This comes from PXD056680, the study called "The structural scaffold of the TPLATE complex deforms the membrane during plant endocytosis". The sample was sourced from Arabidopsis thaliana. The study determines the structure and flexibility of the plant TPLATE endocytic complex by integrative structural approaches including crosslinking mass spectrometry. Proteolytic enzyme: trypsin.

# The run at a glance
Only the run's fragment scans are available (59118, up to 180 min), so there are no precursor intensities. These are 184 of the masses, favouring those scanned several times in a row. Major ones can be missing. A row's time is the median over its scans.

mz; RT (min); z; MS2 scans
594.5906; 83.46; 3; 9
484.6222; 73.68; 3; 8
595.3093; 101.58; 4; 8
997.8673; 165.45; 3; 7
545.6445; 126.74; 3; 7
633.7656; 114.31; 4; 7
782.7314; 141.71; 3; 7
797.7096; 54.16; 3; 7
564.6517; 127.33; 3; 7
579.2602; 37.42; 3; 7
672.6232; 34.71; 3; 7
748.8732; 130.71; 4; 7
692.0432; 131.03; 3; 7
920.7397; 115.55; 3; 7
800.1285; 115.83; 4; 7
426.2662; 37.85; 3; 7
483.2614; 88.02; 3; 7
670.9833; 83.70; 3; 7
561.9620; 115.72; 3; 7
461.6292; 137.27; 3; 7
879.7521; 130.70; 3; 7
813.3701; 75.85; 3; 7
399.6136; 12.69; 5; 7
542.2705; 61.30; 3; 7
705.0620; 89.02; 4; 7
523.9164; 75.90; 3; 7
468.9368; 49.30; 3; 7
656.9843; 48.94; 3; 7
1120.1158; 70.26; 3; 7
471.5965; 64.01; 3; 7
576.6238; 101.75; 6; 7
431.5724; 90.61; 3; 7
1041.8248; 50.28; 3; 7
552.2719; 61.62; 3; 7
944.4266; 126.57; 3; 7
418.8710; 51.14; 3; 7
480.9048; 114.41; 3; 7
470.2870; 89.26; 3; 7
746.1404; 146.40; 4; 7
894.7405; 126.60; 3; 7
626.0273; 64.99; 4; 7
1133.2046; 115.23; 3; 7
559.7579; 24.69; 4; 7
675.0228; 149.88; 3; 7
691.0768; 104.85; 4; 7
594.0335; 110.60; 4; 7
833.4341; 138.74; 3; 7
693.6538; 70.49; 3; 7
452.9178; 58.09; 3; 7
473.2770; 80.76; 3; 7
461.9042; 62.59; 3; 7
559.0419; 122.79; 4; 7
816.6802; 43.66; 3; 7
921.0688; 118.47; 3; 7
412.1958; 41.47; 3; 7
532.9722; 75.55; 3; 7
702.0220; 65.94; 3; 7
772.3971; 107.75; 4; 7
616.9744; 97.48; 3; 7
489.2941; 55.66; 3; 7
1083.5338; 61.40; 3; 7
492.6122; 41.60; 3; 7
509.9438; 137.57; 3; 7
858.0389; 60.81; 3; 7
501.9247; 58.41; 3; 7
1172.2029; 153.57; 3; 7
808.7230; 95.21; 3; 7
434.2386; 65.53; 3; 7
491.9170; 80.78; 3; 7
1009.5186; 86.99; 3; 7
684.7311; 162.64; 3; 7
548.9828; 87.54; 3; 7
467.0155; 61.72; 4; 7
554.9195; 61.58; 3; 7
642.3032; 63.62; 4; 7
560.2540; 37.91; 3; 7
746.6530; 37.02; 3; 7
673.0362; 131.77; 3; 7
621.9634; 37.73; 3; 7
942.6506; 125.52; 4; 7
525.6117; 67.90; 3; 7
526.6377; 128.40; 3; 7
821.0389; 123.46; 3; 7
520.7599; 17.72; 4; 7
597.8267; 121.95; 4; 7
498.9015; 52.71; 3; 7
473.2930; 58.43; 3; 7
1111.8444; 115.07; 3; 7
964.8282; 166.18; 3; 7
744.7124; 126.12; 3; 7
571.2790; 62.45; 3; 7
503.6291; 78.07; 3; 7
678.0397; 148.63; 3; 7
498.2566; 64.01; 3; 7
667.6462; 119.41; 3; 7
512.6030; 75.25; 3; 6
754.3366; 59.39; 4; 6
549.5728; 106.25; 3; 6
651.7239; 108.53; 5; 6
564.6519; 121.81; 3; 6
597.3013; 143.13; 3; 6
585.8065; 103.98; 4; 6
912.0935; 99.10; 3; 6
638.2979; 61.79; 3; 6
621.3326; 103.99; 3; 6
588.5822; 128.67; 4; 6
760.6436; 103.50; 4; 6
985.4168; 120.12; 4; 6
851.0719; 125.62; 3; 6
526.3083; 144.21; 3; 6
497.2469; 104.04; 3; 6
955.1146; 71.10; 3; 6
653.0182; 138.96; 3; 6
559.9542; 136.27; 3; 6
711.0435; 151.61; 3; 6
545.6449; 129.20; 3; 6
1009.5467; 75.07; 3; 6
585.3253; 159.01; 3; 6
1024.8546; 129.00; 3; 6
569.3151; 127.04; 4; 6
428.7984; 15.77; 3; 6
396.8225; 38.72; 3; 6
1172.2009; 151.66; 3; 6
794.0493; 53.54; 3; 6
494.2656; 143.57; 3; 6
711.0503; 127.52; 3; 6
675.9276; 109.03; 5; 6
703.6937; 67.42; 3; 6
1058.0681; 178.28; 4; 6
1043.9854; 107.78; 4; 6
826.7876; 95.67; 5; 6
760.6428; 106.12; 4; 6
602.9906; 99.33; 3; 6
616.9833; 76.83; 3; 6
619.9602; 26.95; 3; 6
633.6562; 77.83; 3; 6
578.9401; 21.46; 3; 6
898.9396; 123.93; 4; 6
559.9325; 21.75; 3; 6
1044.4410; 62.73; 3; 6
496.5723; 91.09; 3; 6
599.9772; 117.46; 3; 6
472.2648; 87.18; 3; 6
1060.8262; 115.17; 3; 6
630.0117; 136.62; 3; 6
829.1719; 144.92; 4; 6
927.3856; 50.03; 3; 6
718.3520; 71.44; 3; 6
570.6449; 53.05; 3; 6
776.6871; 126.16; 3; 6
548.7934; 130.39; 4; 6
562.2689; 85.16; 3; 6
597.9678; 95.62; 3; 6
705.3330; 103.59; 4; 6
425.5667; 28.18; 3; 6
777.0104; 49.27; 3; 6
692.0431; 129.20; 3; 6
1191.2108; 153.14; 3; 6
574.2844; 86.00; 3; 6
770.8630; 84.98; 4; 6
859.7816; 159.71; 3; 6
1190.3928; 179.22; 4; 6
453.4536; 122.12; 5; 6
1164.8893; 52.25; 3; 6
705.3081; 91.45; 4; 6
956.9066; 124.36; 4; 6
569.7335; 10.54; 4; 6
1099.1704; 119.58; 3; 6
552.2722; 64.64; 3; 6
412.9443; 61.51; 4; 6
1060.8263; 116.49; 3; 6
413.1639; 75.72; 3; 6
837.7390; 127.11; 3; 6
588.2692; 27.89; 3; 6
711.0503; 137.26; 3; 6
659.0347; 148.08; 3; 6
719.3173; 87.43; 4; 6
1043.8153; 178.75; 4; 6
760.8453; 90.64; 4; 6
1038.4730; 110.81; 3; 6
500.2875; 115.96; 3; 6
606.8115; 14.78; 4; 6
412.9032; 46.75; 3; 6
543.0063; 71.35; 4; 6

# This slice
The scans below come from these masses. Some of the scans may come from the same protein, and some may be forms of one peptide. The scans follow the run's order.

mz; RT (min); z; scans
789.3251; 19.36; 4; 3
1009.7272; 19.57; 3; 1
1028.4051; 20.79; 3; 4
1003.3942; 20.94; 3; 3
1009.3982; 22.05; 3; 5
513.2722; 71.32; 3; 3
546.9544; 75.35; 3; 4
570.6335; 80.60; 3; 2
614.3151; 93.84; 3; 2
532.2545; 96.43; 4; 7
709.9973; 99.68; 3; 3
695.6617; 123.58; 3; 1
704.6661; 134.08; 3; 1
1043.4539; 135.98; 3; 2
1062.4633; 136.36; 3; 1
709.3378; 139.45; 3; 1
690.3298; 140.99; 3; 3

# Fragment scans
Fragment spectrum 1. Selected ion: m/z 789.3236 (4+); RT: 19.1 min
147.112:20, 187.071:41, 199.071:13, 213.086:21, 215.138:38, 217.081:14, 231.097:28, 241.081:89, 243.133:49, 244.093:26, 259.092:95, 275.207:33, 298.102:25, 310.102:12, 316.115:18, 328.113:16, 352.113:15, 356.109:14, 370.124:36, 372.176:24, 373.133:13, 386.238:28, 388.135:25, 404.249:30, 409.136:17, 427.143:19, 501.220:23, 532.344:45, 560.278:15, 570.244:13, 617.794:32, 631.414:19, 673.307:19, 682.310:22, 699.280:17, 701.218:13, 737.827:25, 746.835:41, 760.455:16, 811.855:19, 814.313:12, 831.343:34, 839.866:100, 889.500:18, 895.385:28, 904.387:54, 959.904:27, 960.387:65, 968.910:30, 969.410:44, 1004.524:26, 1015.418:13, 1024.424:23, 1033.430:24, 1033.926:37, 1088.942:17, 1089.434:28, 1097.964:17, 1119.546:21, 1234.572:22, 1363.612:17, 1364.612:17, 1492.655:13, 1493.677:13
Fragment matches: 147.112: y1; 275.207: y2; 404.249: y3; 532.344: y4; 631.414: y5; 760.455: y6; 889.500: y7; 1004.524: y8; 1119.546: y9; 560.278: y9^2+; 1234.572: y10; 617.794: y10^2+; 1363.612: y11; 682.310: y11^2+; 1492.655: y12; 746.835: y12^2+; 839.866: y14^2+; 904.387: y15^2+; 968.910: y16^2+; 1033.430: y17^2+; 1097.964: y18^2+; 243.133: b2; 372.176: b3; 501.220: b4; 831.343: b7; 960.387: b8; 1089.434: b9; 386.238: y3-H2O; 673.307: y11-H2O^2+; 737.827: y12-H2O^2+; 895.385: y15-H2O^2+; 959.904: y16-H2O^2+; 1024.424: y17-H2O^2+; 1088.942: y18-H2O^2+; 570.244: b5-H2O; 699.280: b6-H2O; 814.313: b7-NH3; 215.138: a2; 187.071: int(EG); 199.071: int(ES-H2O); 217.081: int(ES); 231.097: int(EE-CO); 241.081: int(EE-H2O); 244.093: int(EN); 259.092: int(EE); 298.102: int(EEG-H2O); 316.115: int(EEG); 370.124: int(EEE-H2O); 373.133: int(ENE); 388.135: int(EEE); 969.410: y16^2+ 13C; 1033.926: y17^2+ 13C; 1364.612: y11 13C
Match: IEEESENEEEEEGEEEDDDEEVKEKK (very strong, 99%)
Source protein: Protein TPLATE (TPLATE, F4J8D3)

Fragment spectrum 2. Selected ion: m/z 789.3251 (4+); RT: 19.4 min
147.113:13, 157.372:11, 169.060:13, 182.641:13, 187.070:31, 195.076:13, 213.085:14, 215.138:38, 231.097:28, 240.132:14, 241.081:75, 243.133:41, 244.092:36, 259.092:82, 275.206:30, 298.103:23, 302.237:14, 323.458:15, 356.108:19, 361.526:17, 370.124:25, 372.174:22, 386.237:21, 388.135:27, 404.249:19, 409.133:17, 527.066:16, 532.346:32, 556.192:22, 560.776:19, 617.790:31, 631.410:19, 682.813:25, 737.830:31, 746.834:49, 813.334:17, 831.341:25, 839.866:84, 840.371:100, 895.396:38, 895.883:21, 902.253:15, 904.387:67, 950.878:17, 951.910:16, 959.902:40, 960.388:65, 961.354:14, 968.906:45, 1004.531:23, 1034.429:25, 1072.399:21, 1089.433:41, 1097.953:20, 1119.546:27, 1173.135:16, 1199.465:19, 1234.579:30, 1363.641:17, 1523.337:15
Same precursor as scan 1 and at about the same time. The peaks in common include that scan's y10, y10^2+, y11, y12^2+, y14^2+, y15^2+, y16^2+ and y18^2+.
Fragment matches: 147.113: y1; 275.206: y2; 404.249: y3; 532.346: y4; 631.410: y5; 1004.531: y8; 1119.546: y9; 1234.579: y10; 617.790: y10^2+; 1363.641: y11; 746.834: y12^2+; 839.866: y14^2+; 904.387: y15^2+; 968.906: y16^2+; 1097.953: y18^2+; 813.334: y20^3+; 243.133: b2; 372.174: b3; 831.341: b7; 960.388: b8; 1089.433: b9; 386.237: y3-H2O; 737.830: y12-H2O^2+; 895.396: y15-H2O^2+; 895.883: y15-NH3^2+; 959.902: y16-H2O^2+; 1072.399: b9-NH3; 215.138: a2; 169.060: int(EG-H2O); 187.070: int(EG); 231.097: int(EE-CO); 241.081: int(EE-H2O); 244.092: int(EN); 259.092: int(EE); 370.124: int(EEE-H2O); 388.135: int(EEE); 840.371: y14^2+ 13C
Match: IEEESENEEEEEGEEEDDDEEVKEKK (very strong, 99%)
Source protein: Protein TPLATE (TPLATE, F4J8D3)

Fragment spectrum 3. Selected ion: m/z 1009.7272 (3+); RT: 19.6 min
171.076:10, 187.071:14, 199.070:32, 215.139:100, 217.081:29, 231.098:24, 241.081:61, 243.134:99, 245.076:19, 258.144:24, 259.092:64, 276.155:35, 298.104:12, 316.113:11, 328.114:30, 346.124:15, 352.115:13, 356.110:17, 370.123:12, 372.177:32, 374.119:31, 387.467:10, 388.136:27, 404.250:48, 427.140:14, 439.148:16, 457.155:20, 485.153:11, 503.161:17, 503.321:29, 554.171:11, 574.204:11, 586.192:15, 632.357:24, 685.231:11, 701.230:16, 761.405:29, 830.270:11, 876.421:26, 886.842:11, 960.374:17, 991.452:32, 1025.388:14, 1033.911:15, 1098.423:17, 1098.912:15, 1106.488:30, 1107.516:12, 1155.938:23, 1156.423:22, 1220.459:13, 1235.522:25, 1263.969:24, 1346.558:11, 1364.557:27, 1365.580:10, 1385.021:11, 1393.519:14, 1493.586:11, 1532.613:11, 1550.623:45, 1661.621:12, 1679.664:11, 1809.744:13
Fragment matches: 276.155: y2; 404.250: y3; 503.321: y4; 632.357: y5; 761.405: y6; 876.421: y7; 991.452: y8; 1106.488: y9; 1235.522: y10; 1364.557: y11; 1493.586: y12; 1550.623: y13; 1679.664: y14; 1033.911: y17^2+; 1098.423: y18^2+; 1155.938: y19^2+; 1220.459: y20^2+; 1263.969: y21^2+; 243.134: b2; 372.177: b3; 258.144: y2-H2O; 1346.558: y11-H2O; 1532.613: y13-H2O; 960.374: y16-H2O^2+; 1025.388: y17-NH3^2+; 215.139: a2; 187.071: int(EG); 199.070: int(ES-H2O); 217.081: int(ES); 231.098: int(EE-CO); 241.081: int(EE-H2O); 245.076: int(EN(+0.98)); 259.092: int(EE); 298.104: int(EEG-H2O); 316.113: int(EEG); 328.114: int(EES-H2O); 346.124: int(EES); 356.110: int(EN(+0.98)E-H2O); 370.123: int(EEE-H2O); 374.119: int(EN(+0.98)E); 388.136: int(EEE); 503.161: int(EN(+0.98)EE)
Match: IEEESEN(+0.98)EEEEEGEEEDDDEEVKEK (strong, 95%)
Source protein: Protein TPLATE (TPLATE, F4J8D3)

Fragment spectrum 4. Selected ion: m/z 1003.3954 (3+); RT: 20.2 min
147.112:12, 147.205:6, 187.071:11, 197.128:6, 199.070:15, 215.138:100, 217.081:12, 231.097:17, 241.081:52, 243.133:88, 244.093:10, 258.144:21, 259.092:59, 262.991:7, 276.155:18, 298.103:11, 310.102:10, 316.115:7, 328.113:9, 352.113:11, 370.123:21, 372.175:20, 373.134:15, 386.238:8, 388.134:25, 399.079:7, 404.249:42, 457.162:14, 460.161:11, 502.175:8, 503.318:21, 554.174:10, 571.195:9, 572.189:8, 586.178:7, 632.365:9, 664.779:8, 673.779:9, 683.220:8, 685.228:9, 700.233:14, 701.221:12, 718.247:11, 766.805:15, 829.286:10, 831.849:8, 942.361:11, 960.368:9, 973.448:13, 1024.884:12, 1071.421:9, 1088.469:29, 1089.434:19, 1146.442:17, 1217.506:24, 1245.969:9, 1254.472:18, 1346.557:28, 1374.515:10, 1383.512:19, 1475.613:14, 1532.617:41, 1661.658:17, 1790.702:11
Fragment matches: 147.112: y1; 276.155: y2; 404.249: y3; 503.318: y4; 632.365: y5; 973.448: y8; 1088.469: y9; 1217.506: y10; 1346.557: y11; 673.779: y11^2+; 1475.613: y12; 1532.617: y13; 766.805: y13^2+; 1661.658: y14; 1790.702: y15; 1024.884: y17^2+; 1146.442: y19^2+; 1254.472: y21^2+; 1383.512: y23^2+; 243.133: b2; 372.175: b3; 960.368: b8; 1089.434: b9; 258.144: y2-H2O; 386.238: y3-H2O; 664.779: y11-H2O^2+; 1245.969: y21-NH3^2+; 1374.515: y23-H2O^2+; 942.361: b8-H2O; 1071.421: b9-H2O; 215.138: a2; 187.071: int(EG); 199.070: int(ES-H2O); 217.081: int(ES); 231.097: int(EE-CO); 241.081: int(EE-H2O); 244.093: int(EN); 259.092: int(EE); 298.103: int(EEG-H2O); 316.115: int(EEG); 370.123: int(EEE-H2O); 373.134: int(ENE); 388.134: int(EEE); 502.175: int(ENEE)
Match: IEEESENEEEEEGEEEDD(-18.01)DEEVKEK (very weak, 35%); alternatively IEEESENEEEEEGEEEDDD(-18.01)EEVKEK (very weak, 35%); alternatively IEEESENEEEEEGEEEDDDE(-18.01)EVKEK (very weak, 10%)
Source protein: Protein TPLATE (TPLATE, F4J8D3)

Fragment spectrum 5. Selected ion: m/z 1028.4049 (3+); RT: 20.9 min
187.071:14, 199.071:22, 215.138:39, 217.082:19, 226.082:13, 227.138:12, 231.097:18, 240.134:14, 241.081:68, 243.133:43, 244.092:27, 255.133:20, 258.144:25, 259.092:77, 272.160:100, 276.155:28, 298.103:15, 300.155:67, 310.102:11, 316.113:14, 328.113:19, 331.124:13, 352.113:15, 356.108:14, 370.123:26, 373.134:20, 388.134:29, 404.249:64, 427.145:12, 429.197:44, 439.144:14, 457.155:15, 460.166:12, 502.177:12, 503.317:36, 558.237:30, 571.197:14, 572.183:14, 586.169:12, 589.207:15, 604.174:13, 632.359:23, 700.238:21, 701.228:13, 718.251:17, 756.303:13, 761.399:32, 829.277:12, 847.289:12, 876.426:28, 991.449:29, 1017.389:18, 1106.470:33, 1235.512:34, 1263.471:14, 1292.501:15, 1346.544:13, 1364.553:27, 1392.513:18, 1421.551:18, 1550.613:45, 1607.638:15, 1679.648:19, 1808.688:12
Compared with scan 3, this peptide measures about 56.03 Da heavier. The peaks in common include that scan's y6, y7, y8, y9, y10, y11, y13 and y14.
Fragment matches: 276.155: y2; 404.249: y3; 503.317: y4; 632.359: y5; 761.399: y6; 876.426: y7; 991.449: y8; 1106.470: y9; 1235.512: y10; 1364.553: y11; 1550.613: y13; 1679.648: y14; 1808.688: y15; 1263.471: y21^2+; 1392.513: y23^2+; 300.155: b2; 429.197: b3; 558.237: b4; 1017.389: b8; 258.144: y2-H2O; 1346.544: y11-H2O; 756.303: b6-H2O; 272.160: a2; 187.071: int(EG); 199.071: int(ES-H2O); 217.082: int(ES); 226.082: int(EN-H2O); 231.097: int(EE-CO); 241.081: int(EE-H2O); 244.092: int(EN); 259.092: int(EE); 298.103: int(EEG-H2O); 316.113: int(EEG); 331.124: int(SEN); 370.123: int(EEE-H2O); 373.134: int(ENE); 388.134: int(EEE); 460.166: int(ESEN); 502.177: int(ENEE)
Match: (+57.02)-IEEESENEEEEEGEEEDDDEEVKEK (moderate, 65%); alternatively IE(+57.02)EESENEEEEEGEEEDDDEEVKEK (very weak, 5%)
Source protein: Protein TPLATE (TPLATE, F4J8D3), if the peptide is right

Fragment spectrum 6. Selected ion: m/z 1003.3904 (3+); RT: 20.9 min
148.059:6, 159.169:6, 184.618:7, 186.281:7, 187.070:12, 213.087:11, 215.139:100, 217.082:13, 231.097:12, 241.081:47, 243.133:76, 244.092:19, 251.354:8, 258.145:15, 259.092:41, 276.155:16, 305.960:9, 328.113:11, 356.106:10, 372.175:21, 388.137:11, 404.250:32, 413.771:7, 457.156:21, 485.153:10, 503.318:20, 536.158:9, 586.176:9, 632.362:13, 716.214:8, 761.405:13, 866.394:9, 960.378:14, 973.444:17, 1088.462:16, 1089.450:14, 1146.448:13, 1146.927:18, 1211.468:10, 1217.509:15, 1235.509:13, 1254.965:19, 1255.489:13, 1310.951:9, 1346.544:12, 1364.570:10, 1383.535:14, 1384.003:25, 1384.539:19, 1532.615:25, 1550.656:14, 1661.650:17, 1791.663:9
Fragment matches: nothing assigned
Match: unknown

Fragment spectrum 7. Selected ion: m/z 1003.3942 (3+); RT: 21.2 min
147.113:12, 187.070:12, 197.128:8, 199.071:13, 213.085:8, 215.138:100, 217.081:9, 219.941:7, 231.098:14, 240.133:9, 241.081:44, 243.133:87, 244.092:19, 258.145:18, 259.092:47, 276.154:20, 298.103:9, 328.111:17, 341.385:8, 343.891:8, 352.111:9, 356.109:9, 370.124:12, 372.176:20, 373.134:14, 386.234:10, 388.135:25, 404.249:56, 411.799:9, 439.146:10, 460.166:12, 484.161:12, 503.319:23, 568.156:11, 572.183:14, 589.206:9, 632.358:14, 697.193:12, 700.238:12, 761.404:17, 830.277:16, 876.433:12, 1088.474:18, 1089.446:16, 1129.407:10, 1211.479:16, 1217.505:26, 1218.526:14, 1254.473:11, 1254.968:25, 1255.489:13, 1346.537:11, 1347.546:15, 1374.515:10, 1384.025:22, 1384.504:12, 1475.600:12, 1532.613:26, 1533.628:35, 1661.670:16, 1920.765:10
Fragment matches: 147.113: y1; 276.154: y2; 404.249: y3; 503.319: y4; 632.358: y5; 761.404: y6; 876.433: y7; 1088.474: y9; 1217.505: y10; 1346.537: y11; 1475.600: y12; 1532.613: y13; 1661.670: y14; 1254.473: y21^2+; 243.133: b2; 372.176: b3; 258.145: y2-H2O; 386.234: y3-H2O; 1374.515: y23-H2O^2+; 215.138: a2; 187.070: int(EG); 199.071: int(ES-H2O); 217.081: int(ES); 231.098: int(EE-CO); 241.081: int(EE-H2O); 244.092: int(EN); 259.092: int(EE); 356.109: int(EED(-18.01)); 370.124: int(EEE-H2O); 373.134: int(ENE); 388.135: int(EEE); 460.166: int(ESEN); 1254.968: y21^2+ 13C; 1347.546: y11 13C; 1533.628: y13 13C
Match: IEEESENEEEEEGEEED(-18.01)DDEEVKEK (weak, 45%); alternatively IEEESENEEEEEGEEEDD(-18.01)DEEVKEK (weak, 45%)
Source protein: Protein TPLATE (TPLATE, F4J8D3)

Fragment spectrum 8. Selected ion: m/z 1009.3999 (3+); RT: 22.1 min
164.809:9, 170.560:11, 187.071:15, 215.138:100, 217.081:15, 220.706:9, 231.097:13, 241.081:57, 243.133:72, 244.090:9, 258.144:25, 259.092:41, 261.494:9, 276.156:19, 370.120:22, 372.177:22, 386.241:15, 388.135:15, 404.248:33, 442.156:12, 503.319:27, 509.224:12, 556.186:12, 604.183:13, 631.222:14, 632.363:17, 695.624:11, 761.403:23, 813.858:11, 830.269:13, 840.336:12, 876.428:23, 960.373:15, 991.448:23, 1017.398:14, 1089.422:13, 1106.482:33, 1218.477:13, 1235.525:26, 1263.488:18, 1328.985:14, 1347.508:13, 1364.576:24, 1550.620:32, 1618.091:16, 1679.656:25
Against scan 3, the neutral mass is about 0.98 Da lighter. Shared peaks include that scan's y6, y7, y8, y9, y10, y11, y13 and y14. Moved by the same mass, divided by the ion's charge: scan 3's y21^2+ to 1263.488.
Fragment matches: 276.156: y2; 404.248: y3; 503.319: y4; 632.363: y5; 761.403: y6; 876.428: y7; 991.448: y8; 1106.482: y9; 1235.525: y10; 1364.576: y11; 1550.620: y13; 1679.656: y14; 840.336: y14^2+; 1263.488: y21^2+; 243.133: b2; 372.177: b3; 960.373: b8; 1089.422: b9; 1218.477: b10; 1347.508: b11; 258.144: y2-H2O; 386.241: y3-H2O; 215.138: a2; 187.071: int(EG); 217.081: int(ES); 231.097: int(EE-CO); 241.081: int(EE-H2O); 259.092: int(EE); 388.135: int(EEE)
Match: IEEESENEEEEEGEEEDDDEEVKEK (very strong, 99%)
Source protein: Protein TPLATE (TPLATE, F4J8D3)

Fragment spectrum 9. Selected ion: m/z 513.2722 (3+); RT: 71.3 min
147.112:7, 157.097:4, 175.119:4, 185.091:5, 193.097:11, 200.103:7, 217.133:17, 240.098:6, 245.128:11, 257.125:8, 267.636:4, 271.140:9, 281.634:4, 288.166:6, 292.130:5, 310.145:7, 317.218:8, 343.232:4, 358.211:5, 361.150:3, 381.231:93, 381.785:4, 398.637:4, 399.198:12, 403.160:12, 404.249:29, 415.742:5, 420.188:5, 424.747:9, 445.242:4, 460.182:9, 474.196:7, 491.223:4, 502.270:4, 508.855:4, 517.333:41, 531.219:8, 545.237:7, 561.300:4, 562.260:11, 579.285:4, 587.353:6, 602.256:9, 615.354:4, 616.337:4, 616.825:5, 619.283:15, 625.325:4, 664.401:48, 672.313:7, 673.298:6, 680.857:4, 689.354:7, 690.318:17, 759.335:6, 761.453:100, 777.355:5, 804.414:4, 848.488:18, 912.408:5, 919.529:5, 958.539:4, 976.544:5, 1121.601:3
Fragment matches: 147.112: y1; 317.218: y3; 404.249: y4; 517.333: y5; 664.401: y6; 761.453: y7; 381.231: y7^2+; 848.488: y8; 424.747: y8^2+; 919.529: y9; 976.544: y10; 271.140: b3; 399.198: b4; 562.260: b5; 619.283: b6; 690.318: b7; 777.355: b8; 415.742: y8-H2O^2+; 958.539: y10-H2O; 1121.601: y11-H2O; 561.300: y11-H2O^2+; 689.354: y13-H2O^2+; 545.237: b5-NH3; 602.256: b6-NH3; 672.313: b7-H2O; 673.298: b7-NH3; 759.335: b8-H2O; 157.097: int(SP-CO); 185.091: int(SP); 200.103: int(AQ); 217.133: int(PF-CO); 245.128: int(PF); 257.125: int(QQ); 292.130: int(QY); 358.211: int(PFL); 420.188: int(QQY); 445.242: int(SPFL); 491.223: int(AQQY)
Match: AAQQYGASPFLSGLK (very strong, 99%)
Source protein: Protein TPLATE (TPLATE, F4J8D3)

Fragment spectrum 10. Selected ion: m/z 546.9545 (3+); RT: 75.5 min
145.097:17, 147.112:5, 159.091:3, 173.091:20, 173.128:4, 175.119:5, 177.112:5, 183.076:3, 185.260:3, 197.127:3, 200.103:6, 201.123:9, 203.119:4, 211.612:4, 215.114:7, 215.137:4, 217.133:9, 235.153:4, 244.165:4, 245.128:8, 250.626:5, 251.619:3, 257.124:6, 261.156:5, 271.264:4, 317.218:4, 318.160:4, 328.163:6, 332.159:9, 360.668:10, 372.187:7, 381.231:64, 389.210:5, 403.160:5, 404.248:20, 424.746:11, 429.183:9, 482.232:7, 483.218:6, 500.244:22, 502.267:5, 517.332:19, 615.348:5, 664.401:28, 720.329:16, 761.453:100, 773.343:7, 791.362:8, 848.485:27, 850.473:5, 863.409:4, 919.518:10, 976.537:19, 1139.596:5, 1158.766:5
Compared with scan 9, this peptide measures about 101.05 Da heavier. The peaks in common include scan 9's y5, y6, y7, y7^2+, y8, y8^2+, y9 and y10. Moved by the same mass: scan 9's b3 to 372.187 (b4 here), b4 to 500.244 (b5 here), b6 to 720.329 (b7 here), b7 to 791.362 (b8 here).
Fragment matches: 147.112: y1; 317.218: y3; 404.248: y4; 517.332: y5; 664.401: y6; 761.453: y7; 381.231: y7^2+; 848.485: y8; 424.746: y8^2+; 919.518: y9; 976.537: y10; 1139.596: y11; 173.091: b2; 372.187: b4; 500.244: b5; 720.329: b7; 791.362: b8; 482.232: b5-H2O; 483.218: b5-NH3; 145.097: a2; 173.128: int(LS-CO); 200.103: int(AQ); 201.123: int(LS); 217.133: int(PF-CO); 245.128: int(PF); 257.124: int(QQ); 328.163: int(AQQ); 332.159: int(SPF); 502.267: int(PFLSG); 615.348: int(PFLSGL)
Match: TAAQQYGASPFLSGLK (very strong, 99%)
Source protein: Protein TPLATE (TPLATE, F4J8D3)

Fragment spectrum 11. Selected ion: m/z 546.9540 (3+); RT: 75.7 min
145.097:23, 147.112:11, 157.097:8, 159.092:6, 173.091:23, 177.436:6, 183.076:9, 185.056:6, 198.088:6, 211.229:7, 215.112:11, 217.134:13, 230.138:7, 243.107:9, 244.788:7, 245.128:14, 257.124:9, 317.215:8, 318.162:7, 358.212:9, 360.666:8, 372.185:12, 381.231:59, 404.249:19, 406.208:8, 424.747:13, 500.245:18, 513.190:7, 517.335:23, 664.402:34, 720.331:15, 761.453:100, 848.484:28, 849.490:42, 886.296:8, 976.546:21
The same precursor as scan 10 and at about the same time. The peaks in common include scan 10's y4, y5, y6, y7, y7^2+, y8, y8^2+ and y10.
Fragment matches: 147.112: y1; 317.215: y3; 404.249: y4; 517.335: y5; 664.402: y6; 761.453: y7; 381.231: y7^2+; 848.484: y8; 424.747: y8^2+; 976.546: y10; 173.091: b2; 372.185: b4; 500.245: b5; 720.331: b7; 145.097: a2; 217.134: int(PF-CO); 245.128: int(PF); 257.124: int(QQ); 358.212: int(PFL)
Match: TAAQQYGASPFLSGLK (very strong, 99%)
Source protein: Protein TPLATE (TPLATE, F4J8D3)

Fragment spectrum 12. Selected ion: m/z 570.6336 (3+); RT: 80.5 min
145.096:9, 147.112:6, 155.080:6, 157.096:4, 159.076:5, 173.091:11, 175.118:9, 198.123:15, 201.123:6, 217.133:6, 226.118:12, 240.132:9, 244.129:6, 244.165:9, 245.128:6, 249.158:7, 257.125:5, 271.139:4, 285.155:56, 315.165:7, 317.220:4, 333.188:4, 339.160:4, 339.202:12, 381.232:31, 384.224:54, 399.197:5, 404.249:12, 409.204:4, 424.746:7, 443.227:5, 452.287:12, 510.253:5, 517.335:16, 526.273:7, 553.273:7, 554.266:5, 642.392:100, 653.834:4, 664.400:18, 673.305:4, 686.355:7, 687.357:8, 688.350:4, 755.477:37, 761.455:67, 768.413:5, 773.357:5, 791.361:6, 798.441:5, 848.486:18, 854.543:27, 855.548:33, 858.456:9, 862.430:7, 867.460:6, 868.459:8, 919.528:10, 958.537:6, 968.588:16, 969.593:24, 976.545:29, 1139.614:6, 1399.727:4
Against scan 10, this peptide measures about 71.04 Da heavier. Shared peaks include scan 10's y6, y7, y7^2+, y8, y8^2+, y9, y10 and y11. Moved by the same mass: scan 10's b2 to 244.129 (b3 here), b4 to 443.227 (b5 here), b7 to 791.361 (b8 here).
Fragment matches: 147.112: y1; 317.220: y3; 404.249: y4; 517.335: y5; 664.400: y6; 761.455: y7; 381.232: y7^2+; 848.486: y8; 424.746: y8^2+; 919.528: y9; 976.545: y10; 1139.614: y11; 173.091: b2; 244.129: b3; 315.165: b4; 443.227: b5; 791.361: b8; 958.537: y10-H2O; 155.080: b2-H2O; 226.118: b3-H2O; 553.273: b6-H2O; 773.357: b8-H2O; 145.096: a2; 271.139: int(AAQ); 399.197: int(AAQQ)
Match: ATAAQQYGASPFLSGLK (very strong, 99%)
Source protein: Protein TPLATE (TPLATE, F4J8D3)

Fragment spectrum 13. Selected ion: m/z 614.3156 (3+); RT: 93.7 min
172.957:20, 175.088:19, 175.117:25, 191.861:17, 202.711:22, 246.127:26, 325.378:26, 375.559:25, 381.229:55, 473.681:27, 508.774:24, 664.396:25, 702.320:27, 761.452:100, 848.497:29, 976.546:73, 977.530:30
Relative to scan 12, the neutral mass is about 131.05 Da heavier. Recurring here: scan 12's y6, y7, y7^2+, y8 and y10.
Fragment matches: 664.396: y6; 761.452: y7; 381.229: y7^2+; 848.497: y8; 976.546: y10; 702.320: b7; 175.088: a2
Match: MATAAQQYGASPFLSGLK (strong, 90%)
Source protein: Protein TPLATE (TPLATE, F4J8D3)

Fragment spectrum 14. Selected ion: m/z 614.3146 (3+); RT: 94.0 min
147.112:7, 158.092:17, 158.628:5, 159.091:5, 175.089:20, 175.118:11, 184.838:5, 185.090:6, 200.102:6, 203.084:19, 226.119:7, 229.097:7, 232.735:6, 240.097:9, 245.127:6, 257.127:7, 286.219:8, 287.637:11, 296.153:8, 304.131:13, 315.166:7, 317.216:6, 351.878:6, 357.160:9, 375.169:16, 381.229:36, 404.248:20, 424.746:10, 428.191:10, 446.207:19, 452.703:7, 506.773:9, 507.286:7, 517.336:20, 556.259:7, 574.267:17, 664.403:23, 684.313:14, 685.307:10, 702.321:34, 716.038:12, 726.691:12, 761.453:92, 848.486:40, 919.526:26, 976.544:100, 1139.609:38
The same precursor as scan 13 and at about the same time. Recurring here: scan 13's b7, y6, y7, y7^2+, y8 and y10.
Fragment matches: 147.112: y1; 317.216: y3; 404.248: y4; 517.336: y5; 664.403: y6; 761.453: y7; 381.229: y7^2+; 848.486: y8; 424.746: y8^2+; 919.526: y9; 976.544: y10; 1139.609: y11; 203.084: b2; 304.131: b3; 375.169: b4; 446.207: b5; 574.267: b6; 702.321: b7; 357.160: b4-H2O; 428.191: b5-H2O; 556.259: b6-H2O; 684.313: b7-H2O; 175.089: a2; 185.090: int(SP); 200.102: int(AQ); 245.127: int(PF); 315.166: int(ATAA)
Match: MATAAQQYGASPFLSGLK (very strong, 99%)
Source protein: Protein TPLATE (TPLATE, F4J8D3)

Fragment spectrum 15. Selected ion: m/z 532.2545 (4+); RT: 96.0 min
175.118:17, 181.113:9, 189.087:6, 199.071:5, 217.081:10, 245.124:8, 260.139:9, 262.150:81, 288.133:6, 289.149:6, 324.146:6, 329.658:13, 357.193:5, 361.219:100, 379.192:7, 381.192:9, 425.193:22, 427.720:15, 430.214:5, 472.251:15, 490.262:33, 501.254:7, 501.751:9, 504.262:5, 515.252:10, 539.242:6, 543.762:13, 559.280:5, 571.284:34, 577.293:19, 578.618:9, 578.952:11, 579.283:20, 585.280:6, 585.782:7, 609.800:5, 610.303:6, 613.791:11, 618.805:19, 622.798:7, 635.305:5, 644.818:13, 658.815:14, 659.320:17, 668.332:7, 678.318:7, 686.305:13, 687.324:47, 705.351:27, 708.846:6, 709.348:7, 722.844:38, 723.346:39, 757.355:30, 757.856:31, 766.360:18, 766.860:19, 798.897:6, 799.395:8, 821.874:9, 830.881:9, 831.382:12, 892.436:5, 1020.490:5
Fragment matches: nothing assigned
Match: unknown

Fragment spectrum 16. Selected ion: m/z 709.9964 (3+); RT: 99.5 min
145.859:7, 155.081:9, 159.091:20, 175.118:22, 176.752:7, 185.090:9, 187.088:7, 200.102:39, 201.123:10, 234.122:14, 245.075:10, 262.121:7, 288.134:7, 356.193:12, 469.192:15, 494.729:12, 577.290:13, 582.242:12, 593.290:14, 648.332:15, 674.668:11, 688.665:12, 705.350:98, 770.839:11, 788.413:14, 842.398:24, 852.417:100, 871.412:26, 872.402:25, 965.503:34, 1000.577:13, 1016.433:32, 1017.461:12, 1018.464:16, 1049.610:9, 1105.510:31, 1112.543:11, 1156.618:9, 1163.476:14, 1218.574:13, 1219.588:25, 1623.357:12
Fragment matches: nothing assigned
Match: not identified

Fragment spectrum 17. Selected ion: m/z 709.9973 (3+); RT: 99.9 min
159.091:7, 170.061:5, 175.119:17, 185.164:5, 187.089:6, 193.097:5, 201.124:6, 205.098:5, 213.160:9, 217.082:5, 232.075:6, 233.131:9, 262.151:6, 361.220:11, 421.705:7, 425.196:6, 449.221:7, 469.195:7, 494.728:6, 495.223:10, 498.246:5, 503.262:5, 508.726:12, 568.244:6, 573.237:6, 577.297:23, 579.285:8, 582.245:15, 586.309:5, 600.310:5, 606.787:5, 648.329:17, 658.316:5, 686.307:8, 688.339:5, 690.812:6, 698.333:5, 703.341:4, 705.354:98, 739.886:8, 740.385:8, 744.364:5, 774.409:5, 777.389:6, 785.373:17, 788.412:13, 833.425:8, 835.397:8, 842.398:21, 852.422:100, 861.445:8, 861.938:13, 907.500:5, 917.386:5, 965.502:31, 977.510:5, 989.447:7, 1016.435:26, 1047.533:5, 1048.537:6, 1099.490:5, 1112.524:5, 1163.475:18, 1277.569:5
Fragment matches: nothing assigned
Match: unidentified

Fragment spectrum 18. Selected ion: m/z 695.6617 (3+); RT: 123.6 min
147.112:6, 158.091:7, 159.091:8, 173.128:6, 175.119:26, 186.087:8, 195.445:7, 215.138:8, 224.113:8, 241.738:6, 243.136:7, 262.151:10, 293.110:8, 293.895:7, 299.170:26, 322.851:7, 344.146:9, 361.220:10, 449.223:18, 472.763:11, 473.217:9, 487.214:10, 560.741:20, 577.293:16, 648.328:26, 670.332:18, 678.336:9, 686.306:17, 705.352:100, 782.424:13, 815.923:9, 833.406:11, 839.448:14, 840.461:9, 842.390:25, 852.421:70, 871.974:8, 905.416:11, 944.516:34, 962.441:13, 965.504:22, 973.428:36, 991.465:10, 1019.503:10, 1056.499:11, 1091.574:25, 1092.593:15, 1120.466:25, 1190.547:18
Fragment matches: 175.119: y1; 262.151: y2; 361.220: y3; 577.293: y5; 648.328: y6; 705.352: y7; 852.421: y8; 965.504: y9; 686.306: b6; 842.390: b8; 973.428: b9; 487.214: b9^2+; 1120.466: b10; 560.741: b10^2+; 158.091: y1-NH3; 159.091: Imm-W
Match: TWHGGFVGMM(+15.99)IFGASEVSR (strong, 95%)
Source protein: Protein TPLATE (TPLATE, F4J8D3)

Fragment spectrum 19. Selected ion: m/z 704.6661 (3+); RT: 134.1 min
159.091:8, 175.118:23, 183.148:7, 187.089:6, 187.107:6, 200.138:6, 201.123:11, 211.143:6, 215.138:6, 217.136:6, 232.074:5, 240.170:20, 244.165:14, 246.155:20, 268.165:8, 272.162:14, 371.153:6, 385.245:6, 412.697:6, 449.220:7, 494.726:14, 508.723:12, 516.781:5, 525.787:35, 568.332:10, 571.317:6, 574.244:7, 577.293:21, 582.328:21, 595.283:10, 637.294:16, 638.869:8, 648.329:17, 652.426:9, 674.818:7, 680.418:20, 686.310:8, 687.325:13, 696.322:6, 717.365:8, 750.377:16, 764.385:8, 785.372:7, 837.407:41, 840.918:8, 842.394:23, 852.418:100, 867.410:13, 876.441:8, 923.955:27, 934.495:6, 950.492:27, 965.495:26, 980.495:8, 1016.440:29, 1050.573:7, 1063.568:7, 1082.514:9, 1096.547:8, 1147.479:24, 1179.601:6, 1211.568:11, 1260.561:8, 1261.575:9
Fragment matches: nothing assigned
Match: unknown

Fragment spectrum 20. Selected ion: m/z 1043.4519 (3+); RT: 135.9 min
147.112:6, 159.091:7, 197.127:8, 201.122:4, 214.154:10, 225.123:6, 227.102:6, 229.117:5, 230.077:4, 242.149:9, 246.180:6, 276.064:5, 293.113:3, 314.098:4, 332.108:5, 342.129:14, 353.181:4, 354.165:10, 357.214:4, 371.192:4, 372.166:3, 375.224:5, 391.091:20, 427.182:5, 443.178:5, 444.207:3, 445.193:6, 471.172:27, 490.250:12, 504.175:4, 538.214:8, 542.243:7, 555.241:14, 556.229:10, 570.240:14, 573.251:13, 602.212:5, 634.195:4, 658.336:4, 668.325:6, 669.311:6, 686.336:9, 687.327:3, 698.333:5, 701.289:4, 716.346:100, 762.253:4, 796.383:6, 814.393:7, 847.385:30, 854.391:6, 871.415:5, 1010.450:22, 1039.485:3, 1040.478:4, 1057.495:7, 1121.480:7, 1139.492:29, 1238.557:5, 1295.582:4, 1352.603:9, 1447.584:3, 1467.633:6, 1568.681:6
Fragment matches: 147.112: y1; 246.180: y2; 375.224: y3; 490.250: y4; 716.346: y6; 847.385: y7; 1010.450: y8; 1139.492: y9; 1238.557: y10; 1295.582: y11; 1352.603: y12; 1467.633: y13; 1568.681: y14; 242.149: b2; 371.192: b3; 573.251: b5; 686.336: b6; 814.393: b7; 871.415: b8; 1057.495: b9; 1447.584: b12; 357.214: y3-H2O; 698.333: y6-H2O; 1121.480: y9-H2O; 225.123: b2-NH3; 353.181: b3-H2O; 354.165: b3-NH3; 555.241: b5-H2O; 556.229: b5-NH3; 668.325: b6-H2O; 669.311: b6-NH3; 796.383: b7-H2O; 854.391: b8-NH3; 1039.485: b9-H2O; 214.154: a2; 658.336: a6; 201.122: int(DI-CO); 227.102: int(PE); 229.117: int(DI); 230.077: int(DGG); 276.064: int(C(+57.02)D); 293.113: int(EY); 314.098: int(ESD-H2O); 332.108: int(ESD); 342.129: int(PED); 372.166: int(QGW); 391.091: int(C(+57.02)DD); 444.207: int(SDIQ); 445.193: int(IESD); 471.172: int(PEDE); 504.175: int(C(+57.02)DDL); 570.240: int(PEDEV); 159.091: Imm-W
Match: QIESDIQGWC(+57.02)DDLTDGGVEYMPEDEVK (very strong, 99%)
Source protein: Protein TPLATE (TPLATE, F4J8D3)

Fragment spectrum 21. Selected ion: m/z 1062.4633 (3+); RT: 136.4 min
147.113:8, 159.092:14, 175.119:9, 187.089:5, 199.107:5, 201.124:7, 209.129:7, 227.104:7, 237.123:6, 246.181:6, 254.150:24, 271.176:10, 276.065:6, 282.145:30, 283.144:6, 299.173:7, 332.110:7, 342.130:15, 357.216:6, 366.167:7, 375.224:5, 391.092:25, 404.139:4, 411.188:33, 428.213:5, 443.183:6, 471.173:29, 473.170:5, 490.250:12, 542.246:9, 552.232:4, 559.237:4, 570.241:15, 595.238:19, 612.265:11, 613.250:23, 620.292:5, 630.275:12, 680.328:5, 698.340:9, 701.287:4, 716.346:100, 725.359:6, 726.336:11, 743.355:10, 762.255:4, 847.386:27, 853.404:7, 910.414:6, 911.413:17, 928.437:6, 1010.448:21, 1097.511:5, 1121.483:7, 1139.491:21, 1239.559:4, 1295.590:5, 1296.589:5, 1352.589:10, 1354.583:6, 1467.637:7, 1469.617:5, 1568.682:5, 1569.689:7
Fragment matches: 147.113: y1; 246.181: y2; 375.224: y3; 490.250: y4; 716.346: y6; 847.386: y7; 1010.448: y8; 1139.491: y9; 1295.590: y11; 1352.589: y12; 1467.637: y13; 1568.682: y14; 299.173: b2; 428.213: b3; 630.275: b5; 743.355: b6; 928.437: b8; 357.216: y3-H2O; 698.340: y6-H2O; 1121.483: y9-H2O; 282.145: b2-NH3; 411.188: b3-NH3; 612.265: b5-H2O; 613.250: b5-NH3; 726.336: b6-NH3; 853.404: b7-H2O; 910.414: b8-H2O; 911.413: b8-NH3; 271.176: a2; 199.107: int(PE-CO); 227.104: int(PE); 276.065: int(C(+57.02)D); 332.110: int(ESD); 342.130: int(PED); 391.092: int(C(+57.02)DD); 404.139: int(GWC(+57.02)); 471.173: int(PEDE); 473.170: int(MPED); 570.241: int(PEDEV); 159.092: Imm-W; 1296.589: y11 13C; 1569.689: y14 13C
Match: (+57.02)-QIESDIQGWC(+57.02)DDLTDGGVEYMPEDEVK (very weak, 35%)
Source protein: Protein TPLATE (TPLATE, F4J8D3), if the peptide is right

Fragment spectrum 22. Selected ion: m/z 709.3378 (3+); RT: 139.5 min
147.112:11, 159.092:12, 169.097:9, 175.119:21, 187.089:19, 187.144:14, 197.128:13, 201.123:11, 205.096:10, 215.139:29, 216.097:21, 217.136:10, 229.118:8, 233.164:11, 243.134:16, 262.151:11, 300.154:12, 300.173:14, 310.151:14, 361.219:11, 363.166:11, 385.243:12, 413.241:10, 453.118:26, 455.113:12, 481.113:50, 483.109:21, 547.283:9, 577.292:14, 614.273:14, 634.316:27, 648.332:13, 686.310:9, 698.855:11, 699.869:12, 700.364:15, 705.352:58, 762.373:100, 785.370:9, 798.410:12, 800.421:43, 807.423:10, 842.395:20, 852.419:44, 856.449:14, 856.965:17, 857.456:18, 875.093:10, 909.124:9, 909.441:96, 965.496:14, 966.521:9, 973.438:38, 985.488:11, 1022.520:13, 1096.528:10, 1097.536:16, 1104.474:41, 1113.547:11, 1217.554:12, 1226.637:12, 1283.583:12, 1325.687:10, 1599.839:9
Against scan 18, the neutral mass is about 41.03 Da heavier. The peaks in common include that scan's b6, b8, b9, y1, y2 and y3.
Fragment matches: 175.119: y1; 262.151: y2; 361.219: y3; 547.283: y4; 634.316: y5; 705.352: y6; 762.373: y7; 909.441: y8; 1022.520: y9; 577.292: y10^2+; 686.310: b6; 785.370: b7; 842.395: b8; 973.438: b9; 1104.474: b10; 1217.554: b11; 205.096: int(GF); 216.097: int(GAS); 363.166: int(FGAS); 159.092: Imm-W
Match: TWHGGFVGMMIFGASE(+57.02)VSR (strong, 90%)
Source protein: Protein TPLATE (TPLATE, F4J8D3)

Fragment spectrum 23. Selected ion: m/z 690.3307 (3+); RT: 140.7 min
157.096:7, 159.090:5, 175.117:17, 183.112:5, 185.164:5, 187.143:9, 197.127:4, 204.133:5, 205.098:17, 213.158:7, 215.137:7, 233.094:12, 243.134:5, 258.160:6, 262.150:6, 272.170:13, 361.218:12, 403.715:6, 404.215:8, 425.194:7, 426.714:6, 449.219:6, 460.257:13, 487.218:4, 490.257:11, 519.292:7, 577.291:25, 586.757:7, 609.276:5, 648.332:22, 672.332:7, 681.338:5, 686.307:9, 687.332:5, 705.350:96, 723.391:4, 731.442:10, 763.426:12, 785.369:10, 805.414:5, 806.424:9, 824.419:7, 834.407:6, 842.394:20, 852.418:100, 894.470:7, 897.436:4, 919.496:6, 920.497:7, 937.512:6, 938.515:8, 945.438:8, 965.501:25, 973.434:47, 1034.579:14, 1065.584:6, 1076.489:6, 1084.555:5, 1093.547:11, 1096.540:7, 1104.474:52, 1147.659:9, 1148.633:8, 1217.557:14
Compared with scan 22, the neutral mass is about 57.02 Da lighter. Shared peaks include that scan's b7, b8, b9, b10, b11, y1, y2 and y3. Shifted by that mass: that scan's y4 to 490.257, y5 to 577.291, y6 to 648.332, y7 to 705.350, y8 to 852.418.
Fragment matches: 175.117: y1; 262.150: y2; 361.218: y3; 490.257: y4; 577.291: y5; 648.332: y6; 705.350: y7; 852.418: y8; 426.714: y8^2+; 965.501: y9; 1096.540: y10; 425.194: b3; 686.307: b6; 785.369: b7; 842.394: b8; 973.434: b9; 487.218: b9^2+; 1104.474: b10; 1217.557: b11; 609.276: b11^2+; 687.332: y7-H2O; 834.407: y8-H2O; 945.438: a9; 157.096: int(VG); 205.098: int(GF); 449.219: int(MIFG); 159.090: Imm-W
Match: TWHGGFVGMMIFGASEVSR (very strong, 99%)
Source protein: Protein TPLATE (TPLATE, F4J8D3)

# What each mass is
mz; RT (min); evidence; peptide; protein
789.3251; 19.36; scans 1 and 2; IEEESENEEEEEGEEEDDDEEVKEKK; TPLATE
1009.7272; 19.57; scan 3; IEEESEN(+0.98)EEEEEGEEEDDDEEVKEK; TPLATE
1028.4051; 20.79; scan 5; (+57.02)-IEEESENEEEEEGEEEDDDEEVKEK (uncertain); TPLATE, if the peptide is right
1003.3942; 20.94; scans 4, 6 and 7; IEEESENEEEEEGEEED(-18.01)DDEEVKEK (site uncertain); TPLATE
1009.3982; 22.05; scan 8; IEEESENEEEEEGEEEDDDEEVKEK; TPLATE
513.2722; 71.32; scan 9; AAQQYGASPFLSGLK; TPLATE
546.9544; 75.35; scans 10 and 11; TAAQQYGASPFLSGLK; TPLATE
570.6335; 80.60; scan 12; ATAAQQYGASPFLSGLK; TPLATE
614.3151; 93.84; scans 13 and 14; MATAAQQYGASPFLSGLK; TPLATE
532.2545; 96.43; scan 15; unknown; -
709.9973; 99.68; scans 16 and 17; unknown; -
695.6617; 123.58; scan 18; TWHGGFVGMM(+15.99)IFGASEVSR; TPLATE
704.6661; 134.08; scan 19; unknown; -
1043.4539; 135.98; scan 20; QIESDIQGWC(+57.02)DDLTDGGVEYMPEDEVK; TPLATE
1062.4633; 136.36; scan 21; (+57.02)-QIESDIQGWC(+57.02)DDLTDGGVEYMPEDEVK (only a guess); TPLATE, if the peptide is right
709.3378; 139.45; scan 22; TWHGGFVGMMIFGASE(+57.02)VSR; TPLATE
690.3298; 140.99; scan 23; TWHGGFVGMMIFGASEVSR; TPLATE

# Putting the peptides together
- Scans 1, 2, 3, 4, 7, 8, 9, 10, 11, 12, 13, 14, 18, 20, 22 and 23: 8 peptides of Protein TPLATE (TPLATE, F4J8D3). These scans cover residues 951-968, 997-1015, 1042-1068 and 1096-1121 of its 1176 residues. Scans 5 and 21 may belong here too.